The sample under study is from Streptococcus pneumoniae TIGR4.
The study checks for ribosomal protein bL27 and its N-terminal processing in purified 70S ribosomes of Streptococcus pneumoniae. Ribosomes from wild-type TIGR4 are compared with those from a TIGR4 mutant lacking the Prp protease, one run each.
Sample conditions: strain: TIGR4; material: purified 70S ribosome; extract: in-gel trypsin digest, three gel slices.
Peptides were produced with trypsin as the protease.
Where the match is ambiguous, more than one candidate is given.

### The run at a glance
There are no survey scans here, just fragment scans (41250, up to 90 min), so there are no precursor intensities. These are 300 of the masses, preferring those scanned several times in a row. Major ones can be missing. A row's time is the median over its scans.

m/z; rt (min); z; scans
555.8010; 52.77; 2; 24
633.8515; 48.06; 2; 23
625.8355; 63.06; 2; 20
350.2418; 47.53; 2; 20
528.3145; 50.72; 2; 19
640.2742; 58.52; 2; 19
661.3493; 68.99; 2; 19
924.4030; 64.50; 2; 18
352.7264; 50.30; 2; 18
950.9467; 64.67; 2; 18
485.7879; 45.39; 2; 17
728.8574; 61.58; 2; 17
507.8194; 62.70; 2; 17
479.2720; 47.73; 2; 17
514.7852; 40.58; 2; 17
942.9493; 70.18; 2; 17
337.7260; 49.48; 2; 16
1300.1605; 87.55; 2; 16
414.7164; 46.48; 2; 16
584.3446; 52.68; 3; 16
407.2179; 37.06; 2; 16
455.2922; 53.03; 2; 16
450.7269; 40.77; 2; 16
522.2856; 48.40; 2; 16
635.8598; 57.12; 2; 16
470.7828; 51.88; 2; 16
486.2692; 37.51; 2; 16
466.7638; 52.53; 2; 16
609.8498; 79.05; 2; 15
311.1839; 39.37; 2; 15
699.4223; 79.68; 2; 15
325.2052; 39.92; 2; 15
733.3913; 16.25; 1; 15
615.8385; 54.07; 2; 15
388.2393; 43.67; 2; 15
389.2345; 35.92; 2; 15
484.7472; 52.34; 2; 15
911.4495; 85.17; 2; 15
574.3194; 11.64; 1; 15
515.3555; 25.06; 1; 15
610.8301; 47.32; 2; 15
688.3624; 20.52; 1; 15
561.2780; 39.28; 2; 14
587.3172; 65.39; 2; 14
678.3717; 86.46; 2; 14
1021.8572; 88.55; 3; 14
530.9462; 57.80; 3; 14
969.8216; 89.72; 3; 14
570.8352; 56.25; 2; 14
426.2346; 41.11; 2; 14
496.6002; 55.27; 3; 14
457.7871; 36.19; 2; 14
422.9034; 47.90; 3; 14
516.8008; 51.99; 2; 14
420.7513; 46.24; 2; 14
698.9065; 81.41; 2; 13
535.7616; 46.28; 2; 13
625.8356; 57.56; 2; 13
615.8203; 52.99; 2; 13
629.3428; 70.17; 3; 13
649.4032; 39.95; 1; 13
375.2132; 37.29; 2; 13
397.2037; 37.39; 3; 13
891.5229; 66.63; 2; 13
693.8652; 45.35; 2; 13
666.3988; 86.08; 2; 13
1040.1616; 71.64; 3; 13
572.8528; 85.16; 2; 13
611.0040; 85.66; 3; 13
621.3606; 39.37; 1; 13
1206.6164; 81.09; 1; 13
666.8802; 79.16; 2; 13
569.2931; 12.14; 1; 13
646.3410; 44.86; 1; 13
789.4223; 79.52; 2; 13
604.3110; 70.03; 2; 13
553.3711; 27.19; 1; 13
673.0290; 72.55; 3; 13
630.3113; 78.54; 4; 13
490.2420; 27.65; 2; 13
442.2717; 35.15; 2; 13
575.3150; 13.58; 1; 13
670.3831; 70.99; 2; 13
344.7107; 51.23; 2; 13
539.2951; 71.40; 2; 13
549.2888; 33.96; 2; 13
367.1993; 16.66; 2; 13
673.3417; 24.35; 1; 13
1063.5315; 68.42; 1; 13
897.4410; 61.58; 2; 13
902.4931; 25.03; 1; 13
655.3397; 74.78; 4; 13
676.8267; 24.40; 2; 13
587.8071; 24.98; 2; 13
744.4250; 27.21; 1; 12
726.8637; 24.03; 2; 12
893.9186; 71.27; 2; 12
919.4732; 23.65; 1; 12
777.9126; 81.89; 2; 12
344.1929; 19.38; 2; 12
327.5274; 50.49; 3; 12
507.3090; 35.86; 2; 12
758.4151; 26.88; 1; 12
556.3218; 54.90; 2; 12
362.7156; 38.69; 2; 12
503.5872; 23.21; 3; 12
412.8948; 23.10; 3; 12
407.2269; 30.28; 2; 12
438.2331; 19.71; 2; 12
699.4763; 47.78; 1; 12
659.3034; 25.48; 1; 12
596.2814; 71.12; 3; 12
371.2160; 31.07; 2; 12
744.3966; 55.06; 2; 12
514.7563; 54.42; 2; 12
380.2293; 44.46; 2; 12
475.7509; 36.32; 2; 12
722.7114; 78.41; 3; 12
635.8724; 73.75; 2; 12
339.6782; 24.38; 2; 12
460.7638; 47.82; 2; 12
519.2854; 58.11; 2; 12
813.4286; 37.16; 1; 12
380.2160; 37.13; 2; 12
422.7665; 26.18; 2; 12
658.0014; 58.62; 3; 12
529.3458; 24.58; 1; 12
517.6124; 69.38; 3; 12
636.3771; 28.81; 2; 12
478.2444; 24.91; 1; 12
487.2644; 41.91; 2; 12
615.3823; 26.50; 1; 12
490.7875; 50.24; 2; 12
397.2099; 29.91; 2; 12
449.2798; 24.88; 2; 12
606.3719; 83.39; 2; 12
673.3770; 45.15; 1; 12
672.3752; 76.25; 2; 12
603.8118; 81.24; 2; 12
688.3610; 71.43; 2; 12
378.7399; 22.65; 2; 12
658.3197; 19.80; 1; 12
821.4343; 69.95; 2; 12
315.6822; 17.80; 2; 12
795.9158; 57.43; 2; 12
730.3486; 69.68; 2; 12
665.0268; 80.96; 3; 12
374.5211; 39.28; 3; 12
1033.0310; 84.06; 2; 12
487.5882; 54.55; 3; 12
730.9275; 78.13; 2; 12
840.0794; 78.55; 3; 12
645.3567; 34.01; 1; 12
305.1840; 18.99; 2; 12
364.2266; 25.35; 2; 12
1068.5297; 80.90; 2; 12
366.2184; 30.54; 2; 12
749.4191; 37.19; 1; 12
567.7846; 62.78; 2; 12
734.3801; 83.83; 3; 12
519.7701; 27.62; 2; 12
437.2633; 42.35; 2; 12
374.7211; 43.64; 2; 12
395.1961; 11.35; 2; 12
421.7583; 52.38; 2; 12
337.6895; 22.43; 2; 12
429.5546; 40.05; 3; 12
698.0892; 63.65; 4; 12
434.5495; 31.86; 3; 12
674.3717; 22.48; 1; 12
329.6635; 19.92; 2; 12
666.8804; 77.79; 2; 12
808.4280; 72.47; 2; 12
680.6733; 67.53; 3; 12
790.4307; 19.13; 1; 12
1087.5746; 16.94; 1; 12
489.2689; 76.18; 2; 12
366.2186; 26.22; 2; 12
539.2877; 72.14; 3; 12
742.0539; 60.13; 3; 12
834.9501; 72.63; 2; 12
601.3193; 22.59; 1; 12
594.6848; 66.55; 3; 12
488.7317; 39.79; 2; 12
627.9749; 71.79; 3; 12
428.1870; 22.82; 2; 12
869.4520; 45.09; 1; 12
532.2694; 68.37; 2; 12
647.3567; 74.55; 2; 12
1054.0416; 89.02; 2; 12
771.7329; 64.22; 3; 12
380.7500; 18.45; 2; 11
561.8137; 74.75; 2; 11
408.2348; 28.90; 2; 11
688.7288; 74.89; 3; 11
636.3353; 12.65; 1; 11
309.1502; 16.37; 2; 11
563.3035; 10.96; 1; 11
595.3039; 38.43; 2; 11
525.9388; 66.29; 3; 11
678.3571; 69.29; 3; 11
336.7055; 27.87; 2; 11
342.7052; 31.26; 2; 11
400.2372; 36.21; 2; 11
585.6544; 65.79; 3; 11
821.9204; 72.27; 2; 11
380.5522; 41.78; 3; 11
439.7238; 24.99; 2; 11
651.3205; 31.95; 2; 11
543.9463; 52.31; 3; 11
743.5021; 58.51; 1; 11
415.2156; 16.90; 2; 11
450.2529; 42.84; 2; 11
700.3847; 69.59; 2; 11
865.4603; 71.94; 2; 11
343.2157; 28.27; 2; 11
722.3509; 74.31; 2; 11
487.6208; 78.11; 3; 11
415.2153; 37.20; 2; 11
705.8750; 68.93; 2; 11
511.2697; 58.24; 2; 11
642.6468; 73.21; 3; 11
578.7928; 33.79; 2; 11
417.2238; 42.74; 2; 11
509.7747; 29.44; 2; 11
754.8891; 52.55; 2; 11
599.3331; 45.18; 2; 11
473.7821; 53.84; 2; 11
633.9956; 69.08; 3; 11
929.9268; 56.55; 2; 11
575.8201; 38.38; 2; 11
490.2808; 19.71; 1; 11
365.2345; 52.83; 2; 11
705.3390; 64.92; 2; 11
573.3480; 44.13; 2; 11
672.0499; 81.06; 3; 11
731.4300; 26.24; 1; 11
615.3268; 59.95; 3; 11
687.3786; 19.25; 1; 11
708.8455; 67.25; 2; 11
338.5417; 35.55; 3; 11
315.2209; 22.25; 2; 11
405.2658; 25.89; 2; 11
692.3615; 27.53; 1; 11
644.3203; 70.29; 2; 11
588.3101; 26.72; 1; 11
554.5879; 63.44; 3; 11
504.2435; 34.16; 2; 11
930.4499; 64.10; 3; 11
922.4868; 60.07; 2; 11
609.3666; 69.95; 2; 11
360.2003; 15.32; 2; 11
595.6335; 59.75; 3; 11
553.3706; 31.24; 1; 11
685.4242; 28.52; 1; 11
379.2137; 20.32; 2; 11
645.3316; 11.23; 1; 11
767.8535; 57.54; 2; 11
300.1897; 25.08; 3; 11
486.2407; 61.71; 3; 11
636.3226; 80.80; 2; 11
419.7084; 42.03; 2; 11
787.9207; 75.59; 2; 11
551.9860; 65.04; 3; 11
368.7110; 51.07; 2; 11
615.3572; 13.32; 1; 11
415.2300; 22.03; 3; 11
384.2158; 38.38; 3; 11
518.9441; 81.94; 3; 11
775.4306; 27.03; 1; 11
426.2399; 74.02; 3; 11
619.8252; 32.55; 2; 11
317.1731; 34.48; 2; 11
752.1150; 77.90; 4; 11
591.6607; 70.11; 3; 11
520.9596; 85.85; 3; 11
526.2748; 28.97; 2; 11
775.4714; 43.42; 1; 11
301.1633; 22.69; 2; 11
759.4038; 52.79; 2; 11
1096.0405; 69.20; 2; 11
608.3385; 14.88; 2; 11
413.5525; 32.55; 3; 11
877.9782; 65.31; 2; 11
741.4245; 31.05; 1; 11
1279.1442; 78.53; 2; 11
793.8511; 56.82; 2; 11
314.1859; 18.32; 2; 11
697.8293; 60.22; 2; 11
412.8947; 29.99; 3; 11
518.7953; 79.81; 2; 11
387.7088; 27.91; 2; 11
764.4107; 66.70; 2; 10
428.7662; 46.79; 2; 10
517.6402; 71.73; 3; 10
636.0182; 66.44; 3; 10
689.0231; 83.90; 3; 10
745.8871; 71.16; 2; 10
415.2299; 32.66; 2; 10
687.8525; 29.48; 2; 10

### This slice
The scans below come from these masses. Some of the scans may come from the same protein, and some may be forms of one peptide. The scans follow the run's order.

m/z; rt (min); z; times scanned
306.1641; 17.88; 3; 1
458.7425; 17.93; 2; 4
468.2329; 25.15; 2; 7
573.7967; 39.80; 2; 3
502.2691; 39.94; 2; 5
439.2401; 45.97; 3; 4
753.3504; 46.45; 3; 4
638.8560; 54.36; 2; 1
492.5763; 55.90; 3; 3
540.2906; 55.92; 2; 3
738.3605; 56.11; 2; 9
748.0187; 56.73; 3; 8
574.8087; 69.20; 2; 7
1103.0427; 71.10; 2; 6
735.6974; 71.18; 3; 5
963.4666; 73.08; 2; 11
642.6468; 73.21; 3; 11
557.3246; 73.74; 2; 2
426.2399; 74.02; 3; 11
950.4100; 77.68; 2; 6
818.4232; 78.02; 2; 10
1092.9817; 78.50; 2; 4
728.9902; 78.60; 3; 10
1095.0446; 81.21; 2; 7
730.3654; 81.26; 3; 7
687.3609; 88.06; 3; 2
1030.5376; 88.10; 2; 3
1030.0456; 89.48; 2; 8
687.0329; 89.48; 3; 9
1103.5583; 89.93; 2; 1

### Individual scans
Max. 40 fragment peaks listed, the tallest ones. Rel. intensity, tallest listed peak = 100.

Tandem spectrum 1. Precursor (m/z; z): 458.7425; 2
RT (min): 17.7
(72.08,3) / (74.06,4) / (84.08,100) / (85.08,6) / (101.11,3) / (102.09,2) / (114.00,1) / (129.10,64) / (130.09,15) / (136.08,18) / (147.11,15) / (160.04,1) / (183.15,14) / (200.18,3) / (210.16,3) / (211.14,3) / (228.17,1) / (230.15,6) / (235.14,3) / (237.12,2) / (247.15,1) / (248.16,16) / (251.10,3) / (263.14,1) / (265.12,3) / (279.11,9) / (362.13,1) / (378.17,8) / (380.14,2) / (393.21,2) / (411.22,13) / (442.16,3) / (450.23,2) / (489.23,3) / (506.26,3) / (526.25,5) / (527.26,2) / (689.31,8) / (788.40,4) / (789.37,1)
Fragment matches:
* 147.11 = y1 +K
* 248.16 = y2 +T
* 411.22 = y3 +Y
* 526.25 = y4 +D
* 689.31 = y5 +Y
* 228.17 = b2 +KV
* 506.26 = b4 +YD
* 129.10 = y1-H2O
* 230.15 = y2-H2O
* 393.21 = y3-H2O
* 210.16 = b2-H2O
* 211.14 = b2-NH3
* 489.23 = b4-NH3
* 101.11 = a1
* 200.18 = a2
* 450.23 = precursor-NH3++
* 378.17 = int VYD
* 442.16 = int YDY
* 72.08 = immonium V
* 74.06 = immonium T
* 84.08 = immonium K-NH3
* 136.08 = immonium Y
Top candidate: KVYDYTK 99%

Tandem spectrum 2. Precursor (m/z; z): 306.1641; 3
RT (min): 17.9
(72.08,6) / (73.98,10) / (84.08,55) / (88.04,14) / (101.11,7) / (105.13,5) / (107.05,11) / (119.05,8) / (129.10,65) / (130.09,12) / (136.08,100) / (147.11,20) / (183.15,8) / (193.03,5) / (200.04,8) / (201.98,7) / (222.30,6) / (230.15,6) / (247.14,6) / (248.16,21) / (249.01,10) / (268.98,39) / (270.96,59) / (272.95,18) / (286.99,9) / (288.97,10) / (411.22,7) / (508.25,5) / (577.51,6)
The same neutral mass as scan 1, at another charge and at about the same time. The peaks in common include scan 1's y1, y2 and y3.
Fragment matches:
* 147.11 = y1 +K
* 248.16 = y2 +T
* 411.22 = y3 +Y
* 129.10 = y1-H2O
* 130.09 = y1-NH3
* 230.15 = y2-H2O
* 101.11 = a1
* 72.08 = immonium V
* 84.08 = immonium K-NH3
* 88.04 = immonium D
* 136.08 = immonium Y
Top candidate: KVYDYTK 90%

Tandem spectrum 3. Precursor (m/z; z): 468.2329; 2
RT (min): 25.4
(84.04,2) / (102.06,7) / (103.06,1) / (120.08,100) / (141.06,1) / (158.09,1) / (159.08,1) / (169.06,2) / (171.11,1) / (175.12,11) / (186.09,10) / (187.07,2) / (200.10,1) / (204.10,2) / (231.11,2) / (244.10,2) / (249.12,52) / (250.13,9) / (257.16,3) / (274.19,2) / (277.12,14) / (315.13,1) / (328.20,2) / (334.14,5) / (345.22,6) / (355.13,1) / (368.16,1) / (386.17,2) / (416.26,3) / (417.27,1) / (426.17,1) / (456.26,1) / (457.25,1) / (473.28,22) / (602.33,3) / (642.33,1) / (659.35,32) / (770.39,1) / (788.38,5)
Fragment matches:
* 175.12 = y1 +R
* 274.19 = y2 +V
* 345.22 = y3 +A
* 416.26 = y4 +A
* 473.28 = y5 +G
* 602.33 = y6 +E
* 659.35 = y7 +G
* 788.38 = y8 +E
* 277.12 = b2 +FE
* 334.14 = b3 +G
* 158.09 = y1-NH3
* 257.16 = y2-NH3
* 328.20 = y3-NH3
* 456.26 = y5-NH3
* 249.12 = a2
* 159.08 = int EG-CO
* 169.06 = int EG-H2O
* 171.11 = int AV
* 187.07 = int EG
* 200.10 = int GAA
* 244.10 = int GEG
* 84.04 = immonium E-H2O
* 102.06 = immonium E
* 120.08 = immonium F
Top candidate: FEGEGAAVR 99%

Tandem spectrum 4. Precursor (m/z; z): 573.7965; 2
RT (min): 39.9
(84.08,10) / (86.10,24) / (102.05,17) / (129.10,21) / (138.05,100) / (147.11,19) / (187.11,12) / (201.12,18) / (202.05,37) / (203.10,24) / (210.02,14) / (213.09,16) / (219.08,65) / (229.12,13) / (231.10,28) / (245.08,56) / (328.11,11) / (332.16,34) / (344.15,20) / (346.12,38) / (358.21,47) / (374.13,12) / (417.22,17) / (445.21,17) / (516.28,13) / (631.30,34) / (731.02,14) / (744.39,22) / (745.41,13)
Fragment matches:
* 147.11 = y1 +K
* 358.21 = y3 +PN
* 744.39 = y7
* 219.08 = b2 +AM[Oxidation]
* 332.16 = b3 +I
* 516.28 = b5 +AL
* 631.30 = b6 +D
* 129.10 = y1-H2O
* 84.08 = immonium K-NH3
* 86.10 = immonium L/I
Top candidate: AM[Oxidation]IALDGTPNK 99%

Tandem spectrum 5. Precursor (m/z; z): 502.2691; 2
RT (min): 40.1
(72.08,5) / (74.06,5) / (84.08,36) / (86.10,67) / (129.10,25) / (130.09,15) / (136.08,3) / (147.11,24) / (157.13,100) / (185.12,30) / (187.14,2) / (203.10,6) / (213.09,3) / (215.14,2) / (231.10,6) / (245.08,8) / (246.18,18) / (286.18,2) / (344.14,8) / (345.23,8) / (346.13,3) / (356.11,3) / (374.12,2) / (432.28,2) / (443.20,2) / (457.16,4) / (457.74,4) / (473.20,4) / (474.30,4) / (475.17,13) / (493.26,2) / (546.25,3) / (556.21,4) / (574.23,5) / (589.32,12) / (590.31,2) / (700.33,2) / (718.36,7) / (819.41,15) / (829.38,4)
Fragment matches:
* 147.11 = y1 +K
* 246.18 = y2 +V
* 474.30 = y4 +EV
* 589.32 = y5 +D
* 718.36 = y6 +E
* 819.41 = y7 +T
* 286.18 = b3 +ALT
* 129.10 = y1-H2O
* 130.09 = y1-NH3
* 457.74 = y8-H2O++
* 157.13 = a2
* 493.26 = precursor-H2O++
* 187.14 = int LT-CO
* 203.10 = int TE-CO
* 213.09 = int TE-H2O
* 215.14 = int LT
* 231.10 = int TE
* 245.08 = int ED
* 346.13 = int TED
* 356.11 = int EDE-H2O
* 374.12 = int EDE
* 475.17 = int TEDE
* 72.08 = immonium V
* 74.06 = immonium T
* 86.10 = immonium L/I
Top candidate: ALTEDEVVK 99%

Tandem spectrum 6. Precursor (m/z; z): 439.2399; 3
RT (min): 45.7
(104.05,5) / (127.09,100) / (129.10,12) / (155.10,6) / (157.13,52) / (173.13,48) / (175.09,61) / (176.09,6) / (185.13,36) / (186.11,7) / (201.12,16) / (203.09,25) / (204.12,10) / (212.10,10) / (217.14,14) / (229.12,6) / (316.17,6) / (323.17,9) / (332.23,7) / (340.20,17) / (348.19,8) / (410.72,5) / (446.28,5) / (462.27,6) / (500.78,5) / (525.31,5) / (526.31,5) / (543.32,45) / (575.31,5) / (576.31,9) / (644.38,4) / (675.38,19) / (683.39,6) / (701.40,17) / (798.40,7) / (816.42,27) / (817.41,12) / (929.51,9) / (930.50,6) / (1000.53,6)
Fragment matches:
* 332.23 = y3 +KGK
* 446.28 = y4 +N
* 543.32 = y5 +P
* 644.38 = y6 +T
* 701.40 = y7 +G
* 816.42 = y8 +D
* 929.51 = y9 +L
* 1000.53 = y10 +A
* 500.78 = y10++
* 203.09 = b2 +AM
* 316.17 = b3 +I
* 129.10 = y1-H2O
* 526.31 = y5-NH3
* 683.39 = y7-H2O
* 798.40 = y8-H2O
* 175.09 = a2
* 340.20 = int PNK
* 104.05 = immonium M
Top candidate: AMIALDGTPNKGK 99%

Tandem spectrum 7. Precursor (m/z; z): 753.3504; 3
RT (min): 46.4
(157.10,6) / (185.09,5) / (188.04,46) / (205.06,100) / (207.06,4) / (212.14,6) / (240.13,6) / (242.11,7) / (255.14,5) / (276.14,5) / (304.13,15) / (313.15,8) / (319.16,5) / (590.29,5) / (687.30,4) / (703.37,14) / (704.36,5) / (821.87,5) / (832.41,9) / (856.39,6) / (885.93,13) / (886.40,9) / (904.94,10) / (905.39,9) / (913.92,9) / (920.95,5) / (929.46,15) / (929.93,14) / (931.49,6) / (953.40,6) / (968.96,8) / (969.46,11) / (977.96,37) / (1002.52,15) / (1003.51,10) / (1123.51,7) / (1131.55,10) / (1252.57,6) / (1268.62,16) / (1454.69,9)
Fragment matches:
* 319.16 = y3 +GDK
* 590.29 = y5 +RD
* 703.37 = y6 +L
* 832.41 = y7 +E
* 931.49 = y8 +V
* 1002.52 = y9 +A
* 1131.55 = y10 +E
* 1268.62 = y11 +H
* 1454.69 = y13 +GE
* 885.93 = y17++
* 977.96 = y19++ +PS
* 205.06 = b2 +GM[Oxidation]
* 304.13 = b3 +V
* 968.96 = y19-H2O++
* 969.46 = y19-NH3++
* 240.13 = b3-CH4SO
* 276.14 = a3
* 157.10 = int PS-CO
* 185.09 = int PS
* 242.11 = int PSG
* 313.15 = int PSGA
Top candidate: GM[Oxidation]VPSGASTGEHEAVELRDGDK 99%

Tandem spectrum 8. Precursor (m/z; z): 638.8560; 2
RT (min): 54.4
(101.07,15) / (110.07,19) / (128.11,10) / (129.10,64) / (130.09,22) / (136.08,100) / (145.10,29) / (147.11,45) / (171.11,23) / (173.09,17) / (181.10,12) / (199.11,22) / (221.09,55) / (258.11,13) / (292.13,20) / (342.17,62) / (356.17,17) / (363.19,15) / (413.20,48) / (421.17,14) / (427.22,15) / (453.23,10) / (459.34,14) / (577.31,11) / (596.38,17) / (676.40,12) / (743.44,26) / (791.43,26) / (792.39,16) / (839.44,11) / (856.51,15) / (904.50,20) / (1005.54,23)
Fragment matches:
* 147.11 = y1 +K
* 596.38 = y5
* 221.09 = b2 +YG
* 292.13 = b3 +A
* 421.17 = b4 +E
* 129.10 = y1-H2O
* 130.09 = y1-NH3
* 258.11 = int GAE
* 356.17 = int FHA
* 110.07 = immonium H
* 136.08 = immonium Y
Top candidate: YGAEIFHALKK 99%

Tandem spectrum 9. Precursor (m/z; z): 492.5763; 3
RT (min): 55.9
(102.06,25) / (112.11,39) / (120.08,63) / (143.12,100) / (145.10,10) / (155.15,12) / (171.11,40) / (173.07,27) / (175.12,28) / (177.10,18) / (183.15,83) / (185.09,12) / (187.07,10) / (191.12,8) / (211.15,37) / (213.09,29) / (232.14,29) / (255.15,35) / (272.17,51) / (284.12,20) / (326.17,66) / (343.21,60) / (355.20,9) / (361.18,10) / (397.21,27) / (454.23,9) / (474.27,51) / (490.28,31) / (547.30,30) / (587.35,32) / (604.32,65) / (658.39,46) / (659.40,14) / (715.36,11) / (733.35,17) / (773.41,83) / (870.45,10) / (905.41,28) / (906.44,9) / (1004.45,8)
Fragment matches:
* 175.12 = y1 +R
* 272.17 = y2 +P
* 343.21 = y3 +A
* 490.28 = y4 +F
* 547.30 = y5 +G
* 604.32 = y6 +G
* 733.35 = y7 +E
* 905.41 = y9 +GD
* 171.11 = b2 +GL
* 255.15 = y2-NH3
* 715.36 = y7-H2O
* 454.23 = b5-H2O
* 143.12 = a2
* 187.07 = int EG
* 102.06 = immonium E
* 120.08 = immonium F
Top candidate: GLETAVGDEGGFAPR 99%

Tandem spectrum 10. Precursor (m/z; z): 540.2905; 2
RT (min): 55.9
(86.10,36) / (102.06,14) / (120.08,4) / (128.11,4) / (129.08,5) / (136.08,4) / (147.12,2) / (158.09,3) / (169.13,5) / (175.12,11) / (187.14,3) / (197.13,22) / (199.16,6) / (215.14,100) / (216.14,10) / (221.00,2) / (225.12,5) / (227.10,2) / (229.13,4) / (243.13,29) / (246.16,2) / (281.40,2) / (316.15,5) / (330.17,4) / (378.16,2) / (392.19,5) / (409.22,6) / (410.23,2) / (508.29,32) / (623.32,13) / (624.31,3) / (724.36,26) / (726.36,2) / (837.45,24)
Fragment matches:
* 175.12 = y1 +R
* 246.16 = y2 +A
* 409.22 = y3 +Y
* 508.29 = y4 +V
* 623.32 = y5 +D
* 724.36 = y6 +T
* 837.45 = y7 +I
* 243.13 = b2 +[Acetyl]-SI
* 158.09 = y1-NH3
* 229.13 = y2-NH3
* 392.19 = y3-NH3
* 410.23 = y7-H2O++
* 225.12 = b2-H2O
* 102.06 = a1
* 215.14 = a2
* 316.15 = int TDV
* 330.17 = int ITD
* 86.10 = immonium L/I
* 136.08 = immonium Y
Top candidate: [Acetyl]-SIITDVYAR 99%

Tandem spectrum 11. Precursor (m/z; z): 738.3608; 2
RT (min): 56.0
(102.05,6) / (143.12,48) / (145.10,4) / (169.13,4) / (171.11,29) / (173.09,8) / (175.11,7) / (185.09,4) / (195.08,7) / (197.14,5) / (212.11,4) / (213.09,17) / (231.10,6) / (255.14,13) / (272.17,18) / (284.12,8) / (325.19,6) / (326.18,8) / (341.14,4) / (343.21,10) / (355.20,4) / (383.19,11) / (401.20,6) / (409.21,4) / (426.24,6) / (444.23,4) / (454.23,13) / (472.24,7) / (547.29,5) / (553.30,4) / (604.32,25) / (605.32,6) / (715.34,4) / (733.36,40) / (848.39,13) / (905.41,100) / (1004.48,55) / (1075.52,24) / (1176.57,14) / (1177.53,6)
Same neutral mass as scan 9, at another charge and at about the same time. Shared peaks include that scan's b2, y2, y3, y5, y6, y7 and y9.
Fragment matches:
* 272.17 = y2 +PR
* 343.21 = y3 +A
* 547.29 = y5 +GF
* 604.32 = y6 +G
* 733.36 = y7 +E
* 848.39 = y8 +D
* 905.41 = y9 +G
* 1004.48 = y10 +V
* 1075.52 = y11 +A
* 1176.57 = y12 +T
* 171.11 = b2 +GL
* 401.20 = b4 +ET
* 472.24 = b5 +A
* 255.14 = y2-NH3
* 383.19 = b4-H2O
* 454.23 = b5-H2O
* 553.30 = b6-H2O
* 143.12 = a2
* 145.10 = int TA-CO
* 173.09 = int TA
* 213.09 = int ET-H2O
* 231.10 = int ET
* 102.05 = immonium E
Top candidate: GLETAVGDEGGFAPR 99%

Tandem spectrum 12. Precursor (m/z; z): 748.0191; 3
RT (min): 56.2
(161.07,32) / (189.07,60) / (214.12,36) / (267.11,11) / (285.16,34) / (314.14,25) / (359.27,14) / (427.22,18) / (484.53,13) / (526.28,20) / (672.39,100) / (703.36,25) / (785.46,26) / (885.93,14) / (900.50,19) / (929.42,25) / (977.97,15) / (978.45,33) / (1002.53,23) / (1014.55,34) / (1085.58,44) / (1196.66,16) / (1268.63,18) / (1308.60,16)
Relative to scan 7, the neutral mass is about 15.99 Da lighter. The peaks in common include that scan's y6, y9, y11, y17++ and y19++. Moved by the same mass: that scan's b2 to 189.07.
Fragment matches:
* 703.36 = y6
* 1002.53 = y9 +AVE
* 1268.63 = y11 +HE
* 885.93 = y17++
* 929.42 = y18++ +S
* 977.97 = y19++ +P
* 189.07 = b2 +GM
* 161.07 = a2
Top candidate: GMVPSGASTGEHEAVELRDGDK 90%

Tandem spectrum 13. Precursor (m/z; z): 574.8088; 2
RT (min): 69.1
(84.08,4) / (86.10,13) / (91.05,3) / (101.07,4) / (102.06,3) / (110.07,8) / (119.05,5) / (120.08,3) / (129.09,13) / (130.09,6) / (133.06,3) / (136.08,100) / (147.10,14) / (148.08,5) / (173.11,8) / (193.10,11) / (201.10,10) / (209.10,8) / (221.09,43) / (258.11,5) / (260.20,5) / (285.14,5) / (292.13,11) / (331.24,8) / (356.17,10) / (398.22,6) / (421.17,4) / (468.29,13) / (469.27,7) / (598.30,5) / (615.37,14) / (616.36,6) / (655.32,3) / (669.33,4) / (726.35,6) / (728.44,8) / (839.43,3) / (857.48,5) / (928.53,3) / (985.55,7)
Compared with scan 8, the neutral mass is about 128.09 Da lighter. Recurring here: that scan's b2, b3 and b4. Moved by the same mass: scan 8's y5 to 468.29 (y4 here).
Fragment matches:
* 260.20 = y2 +LK
* 331.24 = y3 +A
* 468.29 = y4 +H
* 615.37 = y5 +F
* 728.44 = y6 +I
* 857.48 = y7 +E
* 928.53 = y8 +A
* 985.55 = y9 +G
* 221.09 = b2 +YG
* 292.13 = b3 +A
* 421.17 = b4 +E
* 130.09 = y1-NH3
* 193.10 = a2
* 209.10 = int HA
* 258.11 = int GAE
* 285.14 = int FH
* 356.17 = int FHA
* 398.22 = int IFH
* 84.08 = immonium K-NH3
* 86.10 = immonium L/I
* 102.06 = immonium E
* 110.07 = immonium H
* 120.08 = immonium F
* 136.08 = immonium Y
Top candidate: YGAEIFHALK 99%

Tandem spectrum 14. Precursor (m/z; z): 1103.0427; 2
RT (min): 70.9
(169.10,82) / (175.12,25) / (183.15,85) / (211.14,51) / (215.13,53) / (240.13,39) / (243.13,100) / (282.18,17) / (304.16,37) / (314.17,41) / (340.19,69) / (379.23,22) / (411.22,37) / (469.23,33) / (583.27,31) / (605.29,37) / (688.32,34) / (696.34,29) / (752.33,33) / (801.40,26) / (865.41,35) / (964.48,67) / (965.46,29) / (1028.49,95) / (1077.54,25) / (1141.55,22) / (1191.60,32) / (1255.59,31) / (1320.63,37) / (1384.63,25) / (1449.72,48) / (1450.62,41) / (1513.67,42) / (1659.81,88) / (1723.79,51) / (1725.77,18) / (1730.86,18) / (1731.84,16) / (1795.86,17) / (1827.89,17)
Fragment matches:
* 175.12 = y1 +R
* 304.16 = y2 +E
* 605.29 = y5 +TAE
* 752.33 = y6 +M[Oxidation]
* 865.41 = y7 +I
* 1028.49 = y8 +Y
* 1141.55 = y9 +I
* 1255.59 = y10 +N
* 1384.63 = y11 +E
* 1513.67 = y12 +E
* 1723.79 = y14 +PI
* 243.13 = b2 +IE
* 314.17 = b3 +A
* 411.22 = b4 +P
* 1191.60 = y10-CH4SO
* 1320.63 = y11-CH4SO
* 1730.86 = y15-CH4SO
* 240.13 = int APA
* 282.18 = int API
* 340.19 = int PIE
* 379.23 = int PAPI
* 469.23 = int PIEE
* 583.27 = int PIEEN
Top candidate: IEAPAPIEENIYIM[Oxidation]TAEER 99%

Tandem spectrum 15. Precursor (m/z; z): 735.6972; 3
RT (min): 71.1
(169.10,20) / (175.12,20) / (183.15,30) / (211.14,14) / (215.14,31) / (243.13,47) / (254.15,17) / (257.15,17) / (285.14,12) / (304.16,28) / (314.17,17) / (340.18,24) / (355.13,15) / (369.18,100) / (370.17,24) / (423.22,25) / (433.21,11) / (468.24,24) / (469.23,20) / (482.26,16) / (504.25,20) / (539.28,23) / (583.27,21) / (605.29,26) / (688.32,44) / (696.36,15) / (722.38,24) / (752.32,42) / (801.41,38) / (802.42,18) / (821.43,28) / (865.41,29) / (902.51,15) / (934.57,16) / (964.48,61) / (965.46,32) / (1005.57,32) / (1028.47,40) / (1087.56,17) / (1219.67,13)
Same neutral mass as scan 14, in a different charge state and at about the same time. The peaks in common include that scan's b2, b3, y1, y2, y5, y6, y7 and y8.
Fragment matches:
* 175.12 = y1 +R
* 304.16 = y2 +E
* 433.21 = y3 +E
* 504.25 = y4 +A
* 605.29 = y5 +T
* 752.32 = y6 +M[Oxidation]
* 865.41 = y7 +I
* 1028.47 = y8 +Y
* 243.13 = b2 +IE
* 314.17 = b3 +A
* 482.26 = b5 +PA
* 821.43 = b8 +PIE
* 688.32 = y6-CH4SO
* 801.41 = y7-CH4SO
* 964.48 = y8-CH4SO
* 215.14 = a2
* 340.18 = int PIE
* 369.18 = int EAPA
* 469.23 = int PIEE
* 583.27 = int PIEEN
Top candidate: IEAPAPIEENIYIM[Oxidation]TAEER 99%

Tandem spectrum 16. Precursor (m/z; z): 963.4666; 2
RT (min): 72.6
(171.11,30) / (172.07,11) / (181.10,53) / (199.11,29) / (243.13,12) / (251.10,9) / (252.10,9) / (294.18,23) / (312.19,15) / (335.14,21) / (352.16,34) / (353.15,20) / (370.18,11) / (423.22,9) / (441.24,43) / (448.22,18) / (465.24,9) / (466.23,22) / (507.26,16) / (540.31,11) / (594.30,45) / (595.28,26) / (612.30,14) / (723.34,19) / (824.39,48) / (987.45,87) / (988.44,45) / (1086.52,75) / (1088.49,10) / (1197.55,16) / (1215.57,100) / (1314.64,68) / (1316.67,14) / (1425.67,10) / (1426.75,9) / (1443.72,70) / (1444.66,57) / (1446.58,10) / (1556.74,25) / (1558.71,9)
Fragment matches:
* 507.26 = y5
* 594.30 = y6 +S
* 723.34 = y7 +E
* 824.39 = y8 +T
* 987.45 = y9 +Y
* 1086.52 = y10 +V
* 1215.57 = y11 +E
* 1314.64 = y12 +V
* 1556.74 = y14 +LE
* 172.07 = b2 +GN
* 370.18 = b4 +PT
* 612.30 = b6 +LE
* 1197.55 = y11-H2O
* 1425.67 = y13-H2O
* 252.10 = b3-NH3
* 352.16 = b4-H2O
* 353.15 = b4-NH3
* 465.24 = b5-H2O
* 466.23 = b5-NH3
* 595.28 = b6-NH3
* 171.11 = int PT-CO
* 181.10 = int PT-H2O
* 199.11 = int PT
* 243.13 = int LE
* 294.18 = int PTL-H2O
* 312.19 = int PTL
* 441.24 = int PTLE
Top candidate: GNPTLEVEVYTESGAFGR 99%

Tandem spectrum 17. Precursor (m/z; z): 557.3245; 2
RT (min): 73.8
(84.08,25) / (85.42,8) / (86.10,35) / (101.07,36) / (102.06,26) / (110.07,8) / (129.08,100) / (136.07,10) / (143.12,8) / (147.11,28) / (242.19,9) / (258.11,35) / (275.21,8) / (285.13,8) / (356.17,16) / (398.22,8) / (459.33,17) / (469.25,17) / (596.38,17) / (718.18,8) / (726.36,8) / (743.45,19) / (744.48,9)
Compared with scan 8, this peptide measures about 163.06 Da lighter. Recurring here: that scan's y1 and y5. Moved by the same mass: that scan's b4 to 258.11 (b3 here).
Fragment matches:
* 147.11 = y1 +K
* 275.21 = y2 +K
* 459.33 = y4 +AL
* 596.38 = y5 +H
* 743.45 = y6 +F
* 258.11 = b3 +GAE
* 726.36 = b7
* 101.07 = a2
* 242.19 = int LK
* 285.13 = int FH
* 356.17 = int FHA
* 398.22 = int IFH
* 469.25 = int IFHA
* 84.08 = immonium K-NH3
* 86.10 = immonium L/I
* 102.06 = immonium E
* 110.07 = immonium H
Top candidate: GAEIFHALKK 99%

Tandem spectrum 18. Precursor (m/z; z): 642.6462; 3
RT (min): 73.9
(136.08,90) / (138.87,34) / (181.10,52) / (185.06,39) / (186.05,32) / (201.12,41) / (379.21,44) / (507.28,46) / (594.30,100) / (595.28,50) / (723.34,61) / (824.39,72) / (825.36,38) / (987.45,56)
Same neutral mass as scan 16, at another charge. Shared peaks include scan 16's y6, y7, y8 and y9.
Fragment matches:
* 379.21 = y3 +FGR
* 507.28 = y5 +GA
* 594.30 = y6 +S
* 723.34 = y7 +E
* 824.39 = y8 +T
* 987.45 = y9 +Y
* 595.28 = b6-NH3
* 136.08 = immonium Y
Top candidate: GNPTLEVEVYTESGAFGR 90%

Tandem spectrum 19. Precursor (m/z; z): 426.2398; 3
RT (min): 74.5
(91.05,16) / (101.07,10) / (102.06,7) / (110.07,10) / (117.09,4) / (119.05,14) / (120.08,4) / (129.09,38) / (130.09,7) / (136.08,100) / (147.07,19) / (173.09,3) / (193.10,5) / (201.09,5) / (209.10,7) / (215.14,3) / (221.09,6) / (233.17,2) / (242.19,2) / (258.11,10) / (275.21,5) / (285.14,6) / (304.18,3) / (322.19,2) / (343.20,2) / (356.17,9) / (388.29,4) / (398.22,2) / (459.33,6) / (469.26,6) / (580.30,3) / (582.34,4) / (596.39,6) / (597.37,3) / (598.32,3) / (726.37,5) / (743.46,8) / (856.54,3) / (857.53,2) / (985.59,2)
Against scan 13, this peptide measures about 128.09 Da heavier. Recurring here: scan 13's b2. Shifted by that mass: scan 13's y2 to 388.29 (y3 here), y3 to 459.33 (y4 here), y4 to 596.39 (y5 here), y5 to 743.46 (y6 here), y6 to 856.54 (y7 here).
Fragment matches:
* 275.21 = y2 +KK
* 388.29 = y3 +L
* 459.33 = y4 +A
* 596.39 = y5 +H
* 743.46 = y6 +F
* 856.54 = y7 +I
* 985.59 = y8 +E
* 221.09 = b2 +YG
* 130.09 = y1-NH3
* 193.10 = a2
* 173.09 = int AE-CO
* 201.09 = int AE
* 209.10 = int HA
* 242.19 = int LK
* 258.11 = int GAE
* 285.14 = int FH
* 322.19 = int HAL
* 398.22 = int IFH
* 469.26 = int IFHA
* 102.06 = immonium E
* 110.07 = immonium H
* 120.08 = immonium F
* 136.08 = immonium Y
Top candidate: YGAEIFHALKK 99%

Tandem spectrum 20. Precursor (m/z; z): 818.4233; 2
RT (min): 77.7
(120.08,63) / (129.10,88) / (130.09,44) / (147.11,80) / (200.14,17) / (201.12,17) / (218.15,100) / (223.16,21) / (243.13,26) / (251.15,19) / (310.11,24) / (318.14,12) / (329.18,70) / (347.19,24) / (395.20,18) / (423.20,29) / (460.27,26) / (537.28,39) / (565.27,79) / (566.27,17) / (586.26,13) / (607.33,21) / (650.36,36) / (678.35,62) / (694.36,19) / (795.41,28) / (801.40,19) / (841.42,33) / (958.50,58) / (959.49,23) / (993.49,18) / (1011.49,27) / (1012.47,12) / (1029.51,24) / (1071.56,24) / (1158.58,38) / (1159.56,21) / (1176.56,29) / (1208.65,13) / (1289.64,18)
Fragment matches:
* 147.11 = y1 +K
* 218.15 = y2 +A
* 347.19 = y3 +E
* 460.27 = y4 +L
* 607.33 = y5 +F
* 694.36 = y6 +S
* 795.41 = y7 +T
* 958.50 = y8 +Y
* 1071.56 = y9 +I
* 1208.65 = y10 +H
* 565.27 = b6
* 678.35 = b7 +I
* 841.42 = b8 +Y
* 1029.51 = b10 +TS
* 1176.56 = b11 +F
* 1289.64 = b12 +L
* 129.10 = y1-H2O
* 130.09 = y1-NH3
* 200.14 = y2-H2O
* 201.12 = y2-NH3
* 329.18 = y3-H2O
* 1011.49 = b10-H2O
* 1158.58 = b11-H2O
* 537.28 = a6
* 650.36 = a7
* 243.13 = int LE
* 310.11 = int GDH
* 423.20 = int LGDH
* 120.08 = immonium F
Top candidate: AALGDHIYTSFLEAK 99%

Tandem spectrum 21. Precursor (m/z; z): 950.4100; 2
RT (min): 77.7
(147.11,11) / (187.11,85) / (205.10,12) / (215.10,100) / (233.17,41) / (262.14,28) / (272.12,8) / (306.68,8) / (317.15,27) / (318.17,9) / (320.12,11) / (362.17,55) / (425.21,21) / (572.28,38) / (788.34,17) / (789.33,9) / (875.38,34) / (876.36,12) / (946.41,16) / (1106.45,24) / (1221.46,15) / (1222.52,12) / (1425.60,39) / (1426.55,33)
Fragment matches:
* 147.11 = y1 +K
* 262.14 = y2 +D
* 425.21 = y3 +Y
* 572.28 = y4 +F
* 788.34 = y6 +SE
* 875.38 = y7 +S
* 946.41 = y8 +A
* 1106.45 = y9 +C[Carbamidomethyl]
* 1221.46 = y10 +D
* 215.10 = b2 +DV
* 362.17 = b3 +F
* 187.11 = a2
* 205.10 = int GF
* 320.12 = int GFD
Top candidate: DVFIGFDC[Carbamidomethyl]ASSEFYDK 50% or DVFLGFDC[Carbamidomethyl]ASSEFYDK 50%
The I/L forms fit the peaks equally well.

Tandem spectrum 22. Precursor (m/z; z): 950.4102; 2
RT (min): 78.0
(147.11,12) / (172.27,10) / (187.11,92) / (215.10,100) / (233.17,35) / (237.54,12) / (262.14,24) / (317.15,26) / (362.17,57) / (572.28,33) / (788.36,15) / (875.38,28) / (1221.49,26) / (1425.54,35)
Fragment matches:
* 147.11 = y1 +K
* 262.14 = y2 +D
* 572.28 = y4 +FY
* 788.36 = y6 +SE
* 875.38 = y7 +S
* 1221.49 = y10 +DC[Carbamidomethyl]A
* 1425.54 = y12 +GF
* 215.10 = b2 +DV
* 362.17 = b3 +F
* 187.11 = a2
Top candidate: DVFIGFDC[Carbamidomethyl]ASSEFYDK 50% or DVFLGFDC[Carbamidomethyl]ASSEFYDK 50%
The I/L forms fit the peaks equally well.

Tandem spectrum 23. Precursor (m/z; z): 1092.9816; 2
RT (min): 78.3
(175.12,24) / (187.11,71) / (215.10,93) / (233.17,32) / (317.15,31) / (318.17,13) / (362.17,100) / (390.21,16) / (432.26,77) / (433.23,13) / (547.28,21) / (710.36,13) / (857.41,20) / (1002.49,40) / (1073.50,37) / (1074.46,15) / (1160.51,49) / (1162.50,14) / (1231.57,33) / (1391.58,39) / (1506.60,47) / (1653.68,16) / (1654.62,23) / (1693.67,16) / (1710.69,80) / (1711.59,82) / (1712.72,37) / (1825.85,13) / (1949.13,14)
Fragment matches:
* 175.12 = y1 +R
* 432.26 = y3 +KE
* 547.28 = y4 +D
* 710.36 = y5 +Y
* 857.41 = y6 +F
* 1073.50 = y8 +SE
* 1160.51 = y9 +S
* 1231.57 = y10 +A
* 1391.58 = y11 +C[Carbamidomethyl]
* 1506.60 = y12 +D
* 1653.68 = y13 +F
* 1710.69 = y14 +G
* 215.10 = b2 +DV
* 362.17 = b3 +F
* 1693.67 = y14-NH3
* 187.11 = a2
Top candidate: DVFIGFDC[Carbamidomethyl]ASSEFYDKER 50% or DVFLGFDC[Carbamidomethyl]ASSEFYDKER 50%
The I/L forms fit the peaks equally well.

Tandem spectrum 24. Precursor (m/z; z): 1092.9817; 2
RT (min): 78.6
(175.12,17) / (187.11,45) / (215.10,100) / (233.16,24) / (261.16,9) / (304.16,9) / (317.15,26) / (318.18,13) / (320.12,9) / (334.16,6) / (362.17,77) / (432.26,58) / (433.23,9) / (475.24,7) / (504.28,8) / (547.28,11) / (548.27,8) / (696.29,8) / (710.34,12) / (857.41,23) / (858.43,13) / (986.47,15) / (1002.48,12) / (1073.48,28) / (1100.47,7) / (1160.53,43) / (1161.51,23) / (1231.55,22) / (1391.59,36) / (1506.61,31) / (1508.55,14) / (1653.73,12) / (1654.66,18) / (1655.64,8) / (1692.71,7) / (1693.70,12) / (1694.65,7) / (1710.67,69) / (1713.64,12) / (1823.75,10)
Fragment matches:
* 175.12 = y1 +R
* 304.16 = y2 +E
* 432.26 = y3 +K
* 547.28 = y4 +D
* 710.34 = y5 +Y
* 857.41 = y6 +F
* 986.47 = y7 +E
* 1073.48 = y8 +S
* 1160.53 = y9 +S
* 1231.55 = y10 +A
* 1391.59 = y11 +C[Carbamidomethyl]
* 696.29 = y11++
* 1506.61 = y12 +D
* 1710.67 = y14 +GF
* 215.10 = b2 +DV
* 362.17 = b3 +F
* 1692.71 = y14-H2O
* 1693.70 = y14-NH3
* 187.11 = a2
* 233.16 = int FI-CO
* 261.16 = int FI
* 318.18 = int FIG
* 320.12 = int GFD
Top candidate: DVFIGFDC[Carbamidomethyl]ASSEFYDKER 50% or DVFLGFDC[Carbamidomethyl]ASSEFYDKER 50%
The I/L forms fit the peaks equally well.

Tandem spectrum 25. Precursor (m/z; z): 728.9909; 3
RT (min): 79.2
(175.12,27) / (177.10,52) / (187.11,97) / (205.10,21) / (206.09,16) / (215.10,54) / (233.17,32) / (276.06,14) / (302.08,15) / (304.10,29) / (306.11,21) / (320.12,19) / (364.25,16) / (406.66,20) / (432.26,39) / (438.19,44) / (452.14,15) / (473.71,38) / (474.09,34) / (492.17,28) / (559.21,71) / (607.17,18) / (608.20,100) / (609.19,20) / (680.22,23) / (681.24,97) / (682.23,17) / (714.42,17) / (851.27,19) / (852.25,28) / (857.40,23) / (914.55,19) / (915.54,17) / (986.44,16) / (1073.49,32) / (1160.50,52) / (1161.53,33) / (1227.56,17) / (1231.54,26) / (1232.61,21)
Fragment matches:
* 175.12 = y1 +R
* 432.26 = y3 +KE
* 857.40 = y6 +FYD
* 986.44 = y7 +E
* 1073.49 = y8 +S
* 1160.50 = y9 +S
* 1231.54 = y10 +A
* 215.10 = b2 +DV
* 187.11 = a2
* 320.12 = int GFD
Top candidate: DVFIGFDC[Carbamidomethyl]ASSEFYDKER 45% or DVFLGFDC[Carbamidomethyl]ASSEFYDKER 45%
The I/L forms fit the peaks equally well.

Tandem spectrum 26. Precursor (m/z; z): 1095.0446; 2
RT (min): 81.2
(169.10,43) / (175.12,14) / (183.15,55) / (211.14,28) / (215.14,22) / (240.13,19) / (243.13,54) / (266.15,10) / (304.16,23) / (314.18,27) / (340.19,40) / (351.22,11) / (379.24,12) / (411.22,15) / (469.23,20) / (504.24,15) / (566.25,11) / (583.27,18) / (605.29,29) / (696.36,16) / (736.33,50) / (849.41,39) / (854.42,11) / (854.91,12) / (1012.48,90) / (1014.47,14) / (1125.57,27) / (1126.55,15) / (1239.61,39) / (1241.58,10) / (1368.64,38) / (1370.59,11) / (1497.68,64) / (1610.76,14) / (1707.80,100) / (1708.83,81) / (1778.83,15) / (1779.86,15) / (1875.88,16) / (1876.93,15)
Compared with scan 15, this peptide measures about 16.00 Da lighter. Recurring here: that scan's b2, b3, y1, y2, y4 and y5. Moved by the same mass: scan 15's y6 to 736.33, y7 to 849.41, y8 to 1012.48.
Fragment matches:
* 175.12 = y1 +R
* 304.16 = y2 +E
* 504.24 = y4 +AE
* 605.29 = y5 +T
* 736.33 = y6 +M
* 849.41 = y7 +I
* 1012.48 = y8 +Y
* 1125.57 = y9 +I
* 1239.61 = y10 +N
* 1368.64 = y11 +E
* 1497.68 = y12 +E
* 1610.76 = y13 +I
* 1707.80 = y14 +P
* 854.42 = y14++
* 1778.83 = y15 +A
* 1875.88 = y16 +P
* 243.13 = b2 +IE
* 314.18 = b3 +A
* 411.22 = b4 +P
* 215.14 = a2
* 169.10 = int AP
* 183.15 = int PI-CO
* 211.14 = int PI
* 240.13 = int APA
* 266.15 = int PAP
* 340.19 = int PIE
* 379.24 = int PAPI
* 469.23 = int PIEE
* 583.27 = int PIEEN
* 696.36 = int PIEENI
Top candidate: IEAPAPIEENIYIMTAEER 99%

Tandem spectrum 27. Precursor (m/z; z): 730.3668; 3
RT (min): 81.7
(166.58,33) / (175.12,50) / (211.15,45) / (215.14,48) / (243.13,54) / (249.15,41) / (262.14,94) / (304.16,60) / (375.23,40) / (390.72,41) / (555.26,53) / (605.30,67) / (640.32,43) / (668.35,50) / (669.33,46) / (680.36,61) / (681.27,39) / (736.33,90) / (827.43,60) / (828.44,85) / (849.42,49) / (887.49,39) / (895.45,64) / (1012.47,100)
The same neutral mass as scan 26, in a different charge state and at about the same time. Shared peaks include that scan's b2, y1, y2, y5, y6, y7 and y8.
Fragment matches:
* 175.12 = y1 +R
* 304.16 = y2 +E
* 605.30 = y5 +TAE
* 736.33 = y6 +M
* 849.42 = y7 +I
* 1012.47 = y8 +Y
* 243.13 = b2 +IE
* 215.14 = a2
Top candidate: IEAPAPIEENIYIMTAEER 90%

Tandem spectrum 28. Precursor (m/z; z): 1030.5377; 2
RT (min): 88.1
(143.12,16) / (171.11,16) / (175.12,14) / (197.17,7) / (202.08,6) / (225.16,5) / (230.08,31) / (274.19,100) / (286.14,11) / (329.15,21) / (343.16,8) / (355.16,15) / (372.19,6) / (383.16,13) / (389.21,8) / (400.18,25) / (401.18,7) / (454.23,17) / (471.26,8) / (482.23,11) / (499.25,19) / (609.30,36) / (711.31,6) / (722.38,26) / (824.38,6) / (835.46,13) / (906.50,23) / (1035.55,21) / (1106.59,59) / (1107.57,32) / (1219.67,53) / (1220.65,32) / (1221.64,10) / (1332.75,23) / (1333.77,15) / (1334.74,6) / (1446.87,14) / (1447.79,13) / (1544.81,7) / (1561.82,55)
Fragment matches:
* 175.12 = y1 +R
* 274.19 = y2 +V
* 389.21 = y3 +D
* 609.30 = y5 +GY
* 722.38 = y6 +I
* 835.46 = y7 +I
* 906.50 = y8 +A
* 1035.55 = y9 +E
* 1106.59 = y10 +A
* 1219.67 = y11 +I
* 1332.75 = y12 +I
* 1447.79 = y13 +N[Deamidated]
* 1561.82 = y14 +N
* 171.11 = b2 +AV
* 286.14 = b3 +D
* 400.18 = b4 +N
* 499.25 = b5 +V
* 372.19 = y3-NH3
* 1544.81 = y14-NH3
* 383.16 = b4-NH3
* 482.23 = b5-NH3
* 824.38 = b8-NH3
* 143.12 = a2
* 471.26 = a5
* 202.08 = int DN-CO
* 230.08 = int DN
* 329.15 = int VDN
* 343.16 = int NN[Deamidated]I
Top candidate: AVDNVNN[Deamidated]IIAEAIIGYDVR 90% or AVDNVN[Deamidated]NIIAEAIIGYDVR 10%
The doubt is over which residue is modified.

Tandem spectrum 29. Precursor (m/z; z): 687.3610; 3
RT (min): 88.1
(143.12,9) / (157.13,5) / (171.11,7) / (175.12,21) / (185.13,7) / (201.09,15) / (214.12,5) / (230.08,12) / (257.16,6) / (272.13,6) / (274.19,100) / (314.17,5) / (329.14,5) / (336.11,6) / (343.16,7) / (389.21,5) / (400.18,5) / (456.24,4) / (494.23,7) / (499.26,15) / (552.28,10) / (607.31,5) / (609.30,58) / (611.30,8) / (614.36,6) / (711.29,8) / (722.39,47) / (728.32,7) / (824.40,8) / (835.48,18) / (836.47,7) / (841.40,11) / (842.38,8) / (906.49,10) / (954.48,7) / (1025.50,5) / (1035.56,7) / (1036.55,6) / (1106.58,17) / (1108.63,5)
Same neutral mass as scan 28, in a different charge state and at about the same time. Shared peaks include scan 28's y2, y3, y5, y6, y7, y8, y9 and y10.
Fragment matches:
* 175.12 = y1 +R
* 274.19 = y2 +V
* 389.21 = y3 +D
* 552.28 = y4 +Y
* 609.30 = y5 +G
* 722.39 = y6 +I
* 835.48 = y7 +I
* 906.49 = y8 +A
* 1035.56 = y9 +E
* 1106.58 = y10 +A
* 171.11 = b2 +AV
* 400.18 = b4 +DN
* 499.26 = b5 +V
* 728.32 = b7 +NN[Deamidated]
* 841.40 = b8 +I
* 954.48 = b9 +I
* 257.16 = y2-NH3
* 711.29 = b7-NH3
* 143.12 = a2
* 157.13 = int IA-CO
* 185.13 = int IA
* 201.09 = int AE
* 214.12 = int NV
* 230.08 = int DN
* 272.13 = int AEA
* 314.17 = int IAE
* 329.14 = int VDN
Top candidate: AVDNVNN[Deamidated]IIAEAIIGYDVR 60% or AVDNVN[Deamidated]NIIAEAIIGYDVR 35%
The doubt is over which residue is modified.

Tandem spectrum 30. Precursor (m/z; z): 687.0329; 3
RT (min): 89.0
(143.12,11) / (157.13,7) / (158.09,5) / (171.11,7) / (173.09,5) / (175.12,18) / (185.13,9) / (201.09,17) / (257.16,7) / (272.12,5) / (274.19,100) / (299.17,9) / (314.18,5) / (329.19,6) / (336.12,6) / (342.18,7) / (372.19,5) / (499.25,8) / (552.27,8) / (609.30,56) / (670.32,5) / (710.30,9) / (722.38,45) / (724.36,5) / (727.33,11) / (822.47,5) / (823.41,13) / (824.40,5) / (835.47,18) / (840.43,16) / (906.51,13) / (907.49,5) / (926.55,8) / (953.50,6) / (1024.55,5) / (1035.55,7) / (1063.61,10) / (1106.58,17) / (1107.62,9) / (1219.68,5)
Against scan 28, this peptide measures about 0.98 Da lighter. The peaks in common include that scan's y2, y5, y6, y7, y8, y9, y10 and y11.
Fragment matches:
* 175.12 = y1 +R
* 274.19 = y2 +V
* 552.27 = y4 +YD
* 609.30 = y5 +G
* 722.38 = y6 +I
* 835.47 = y7 +I
* 906.51 = y8 +A
* 1035.55 = y9 +E
* 1106.58 = y10 +A
* 1219.68 = y11 +I
* 171.11 = b2 +AV
* 499.25 = b5 +DNV
* 727.33 = b7 +NN
* 840.43 = b8 +I
* 953.50 = b9 +I
* 1024.55 = b10 +A
* 158.09 = y1-NH3
* 257.16 = y2-NH3
* 372.19 = y3-NH3
* 710.30 = b7-NH3
* 823.41 = b8-NH3
* 143.12 = a2
* 185.13 = int IA
* 272.12 = int AEA
* 336.12 = int GYD
* 342.18 = int NNI
Top candidate: AVDNVNNIIAEAIIGYDVR 99%

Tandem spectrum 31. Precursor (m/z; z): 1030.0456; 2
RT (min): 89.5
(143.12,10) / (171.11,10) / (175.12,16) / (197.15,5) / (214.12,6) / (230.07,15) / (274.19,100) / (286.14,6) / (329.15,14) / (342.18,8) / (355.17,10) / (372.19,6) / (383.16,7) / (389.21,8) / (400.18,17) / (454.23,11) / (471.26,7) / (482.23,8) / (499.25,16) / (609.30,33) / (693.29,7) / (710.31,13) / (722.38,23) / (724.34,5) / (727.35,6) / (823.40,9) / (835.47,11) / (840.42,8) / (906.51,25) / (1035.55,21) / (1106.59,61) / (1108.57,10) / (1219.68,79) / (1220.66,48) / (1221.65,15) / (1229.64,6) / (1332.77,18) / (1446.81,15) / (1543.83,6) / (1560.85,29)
The same neutral mass as scan 30, in a different charge state. The peaks in common include scan 30's y2, y5, y6, y7, y8, y9, y10 and y11.
Fragment matches:
* 175.12 = y1 +R
* 274.19 = y2 +V
* 389.21 = y3 +D
* 609.30 = y5 +GY
* 722.38 = y6 +I
* 835.47 = y7 +I
* 906.51 = y8 +A
* 1035.55 = y9 +E
* 1106.59 = y10 +A
* 1219.68 = y11 +I
* 1332.77 = y12 +I
* 1446.81 = y13 +N
* 1560.85 = y14 +N
* 171.11 = b2 +AV
* 286.14 = b3 +D
* 400.18 = b4 +N
* 499.25 = b5 +V
* 840.42 = b8 +NNI
* 372.19 = y3-NH3
* 383.16 = b4-NH3
* 482.23 = b5-NH3
* 710.31 = b7-NH3
* 823.40 = b8-NH3
* 143.12 = a2
* 471.26 = a5
* 329.15 = int VDN
* 342.18 = int NNI
Top candidate: AVDNVNNIIAEAIIGYDVR 99%

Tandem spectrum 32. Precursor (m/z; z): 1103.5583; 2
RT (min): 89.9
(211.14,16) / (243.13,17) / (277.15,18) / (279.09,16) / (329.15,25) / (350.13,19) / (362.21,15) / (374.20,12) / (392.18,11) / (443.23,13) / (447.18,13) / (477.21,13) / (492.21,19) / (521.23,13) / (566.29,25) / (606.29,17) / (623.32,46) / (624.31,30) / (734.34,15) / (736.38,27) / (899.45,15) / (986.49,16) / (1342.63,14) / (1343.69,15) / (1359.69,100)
Fragment matches:
* 566.29 = y5
* 623.32 = y6 +G
* 899.45 = y8 +YL
* 986.49 = y9 +S
* 1359.69 = y12 +PLY
* 329.15 = b4
* 492.21 = b5 +Y
* 734.34 = b7 +LE
* 606.29 = y6-NH3
* 211.14 = int IP
* 243.13 = int LE
* 277.15 = int YL
* 392.18 = int DYL
Top candidate: AAADYLEIPLYSYLGGFNTK 90%

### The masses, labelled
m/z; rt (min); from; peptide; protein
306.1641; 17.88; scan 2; KVYDYTK; eno
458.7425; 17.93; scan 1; KVYDYTK; eno
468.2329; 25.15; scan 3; FEGEGAAVR; eno
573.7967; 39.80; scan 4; AM[Oxidation]IALDGTPNK; eno
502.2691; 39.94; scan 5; ALTEDEVVK; glnA
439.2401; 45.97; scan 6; AMIALDGTPNKGK; eno
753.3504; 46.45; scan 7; GM[Oxidation]VPSGASTGEHEAVELRDGDK; eno
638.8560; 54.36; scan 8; YGAEIFHALKK; eno
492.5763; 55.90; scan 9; GLETAVGDEGGFAPR; eno
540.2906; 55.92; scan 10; [Acetyl]-SIITDVYAR; eno
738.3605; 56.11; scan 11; GLETAVGDEGGFAPR; eno
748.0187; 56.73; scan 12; GMVPSGASTGEHEAVELRDGDK; eno
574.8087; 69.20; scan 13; YGAEIFHALK; eno
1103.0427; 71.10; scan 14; IEAPAPIEENIYIM[Oxidation]TAEER; glnA
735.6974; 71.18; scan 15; IEAPAPIEENIYIM[Oxidation]TAEER; glnA
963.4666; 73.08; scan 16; GNPTLEVEVYTESGAFGR; eno
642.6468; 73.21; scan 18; GNPTLEVEVYTESGAFGR; eno
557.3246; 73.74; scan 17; GAEIFHALKK; eno
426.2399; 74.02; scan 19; YGAEIFHALKK; eno
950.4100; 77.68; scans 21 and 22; DVFIGFDC[Carbamidomethyl]ASSEFYDK (I or L uncertain); eno
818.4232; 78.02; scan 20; AALGDHIYTSFLEAK; glnA
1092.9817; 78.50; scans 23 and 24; DVFIGFDC[Carbamidomethyl]ASSEFYDKER (I or L uncertain); eno
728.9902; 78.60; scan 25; DVFIGFDC[Carbamidomethyl]ASSEFYDKER (I or L uncertain); eno
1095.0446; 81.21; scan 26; IEAPAPIEENIYIMTAEER; glnA
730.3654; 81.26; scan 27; IEAPAPIEENIYIMTAEER; glnA
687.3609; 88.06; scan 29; AVDNVNN[Deamidated]IIAEAIIGYDVR (site uncertain); eno
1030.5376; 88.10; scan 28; AVDNVNN[Deamidated]IIAEAIIGYDVR (site uncertain); eno
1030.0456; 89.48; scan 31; AVDNVNNIIAEAIIGYDVR; eno
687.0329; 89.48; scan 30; AVDNVNNIIAEAIIGYDVR; eno
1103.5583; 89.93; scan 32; AAADYLEIPLYSYLGGFNTK; eno

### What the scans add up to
- Scans 1, 2, 3, 4, 6, 7, 8, 9, 10, 11, 12, 13, 16, 17, 18, 19, 21, 22, 23, 24, 25, 28, 29, 30, 31 and 32: 15 peptides of Enolase (eno, Q97QS2). These scans cover residues 2-10, 17-56, 67-85, 93-105, 121-140, 181-191, 197-211 and 236-269 of its 434 residues.
- Scans 5, 14, 15, 20, 26 and 27: 3 peptides of Glutamine synthetase (glnA, A0A0H2UNQ5). These scans cover residues 366-384 and 402-425 of its 448 residues.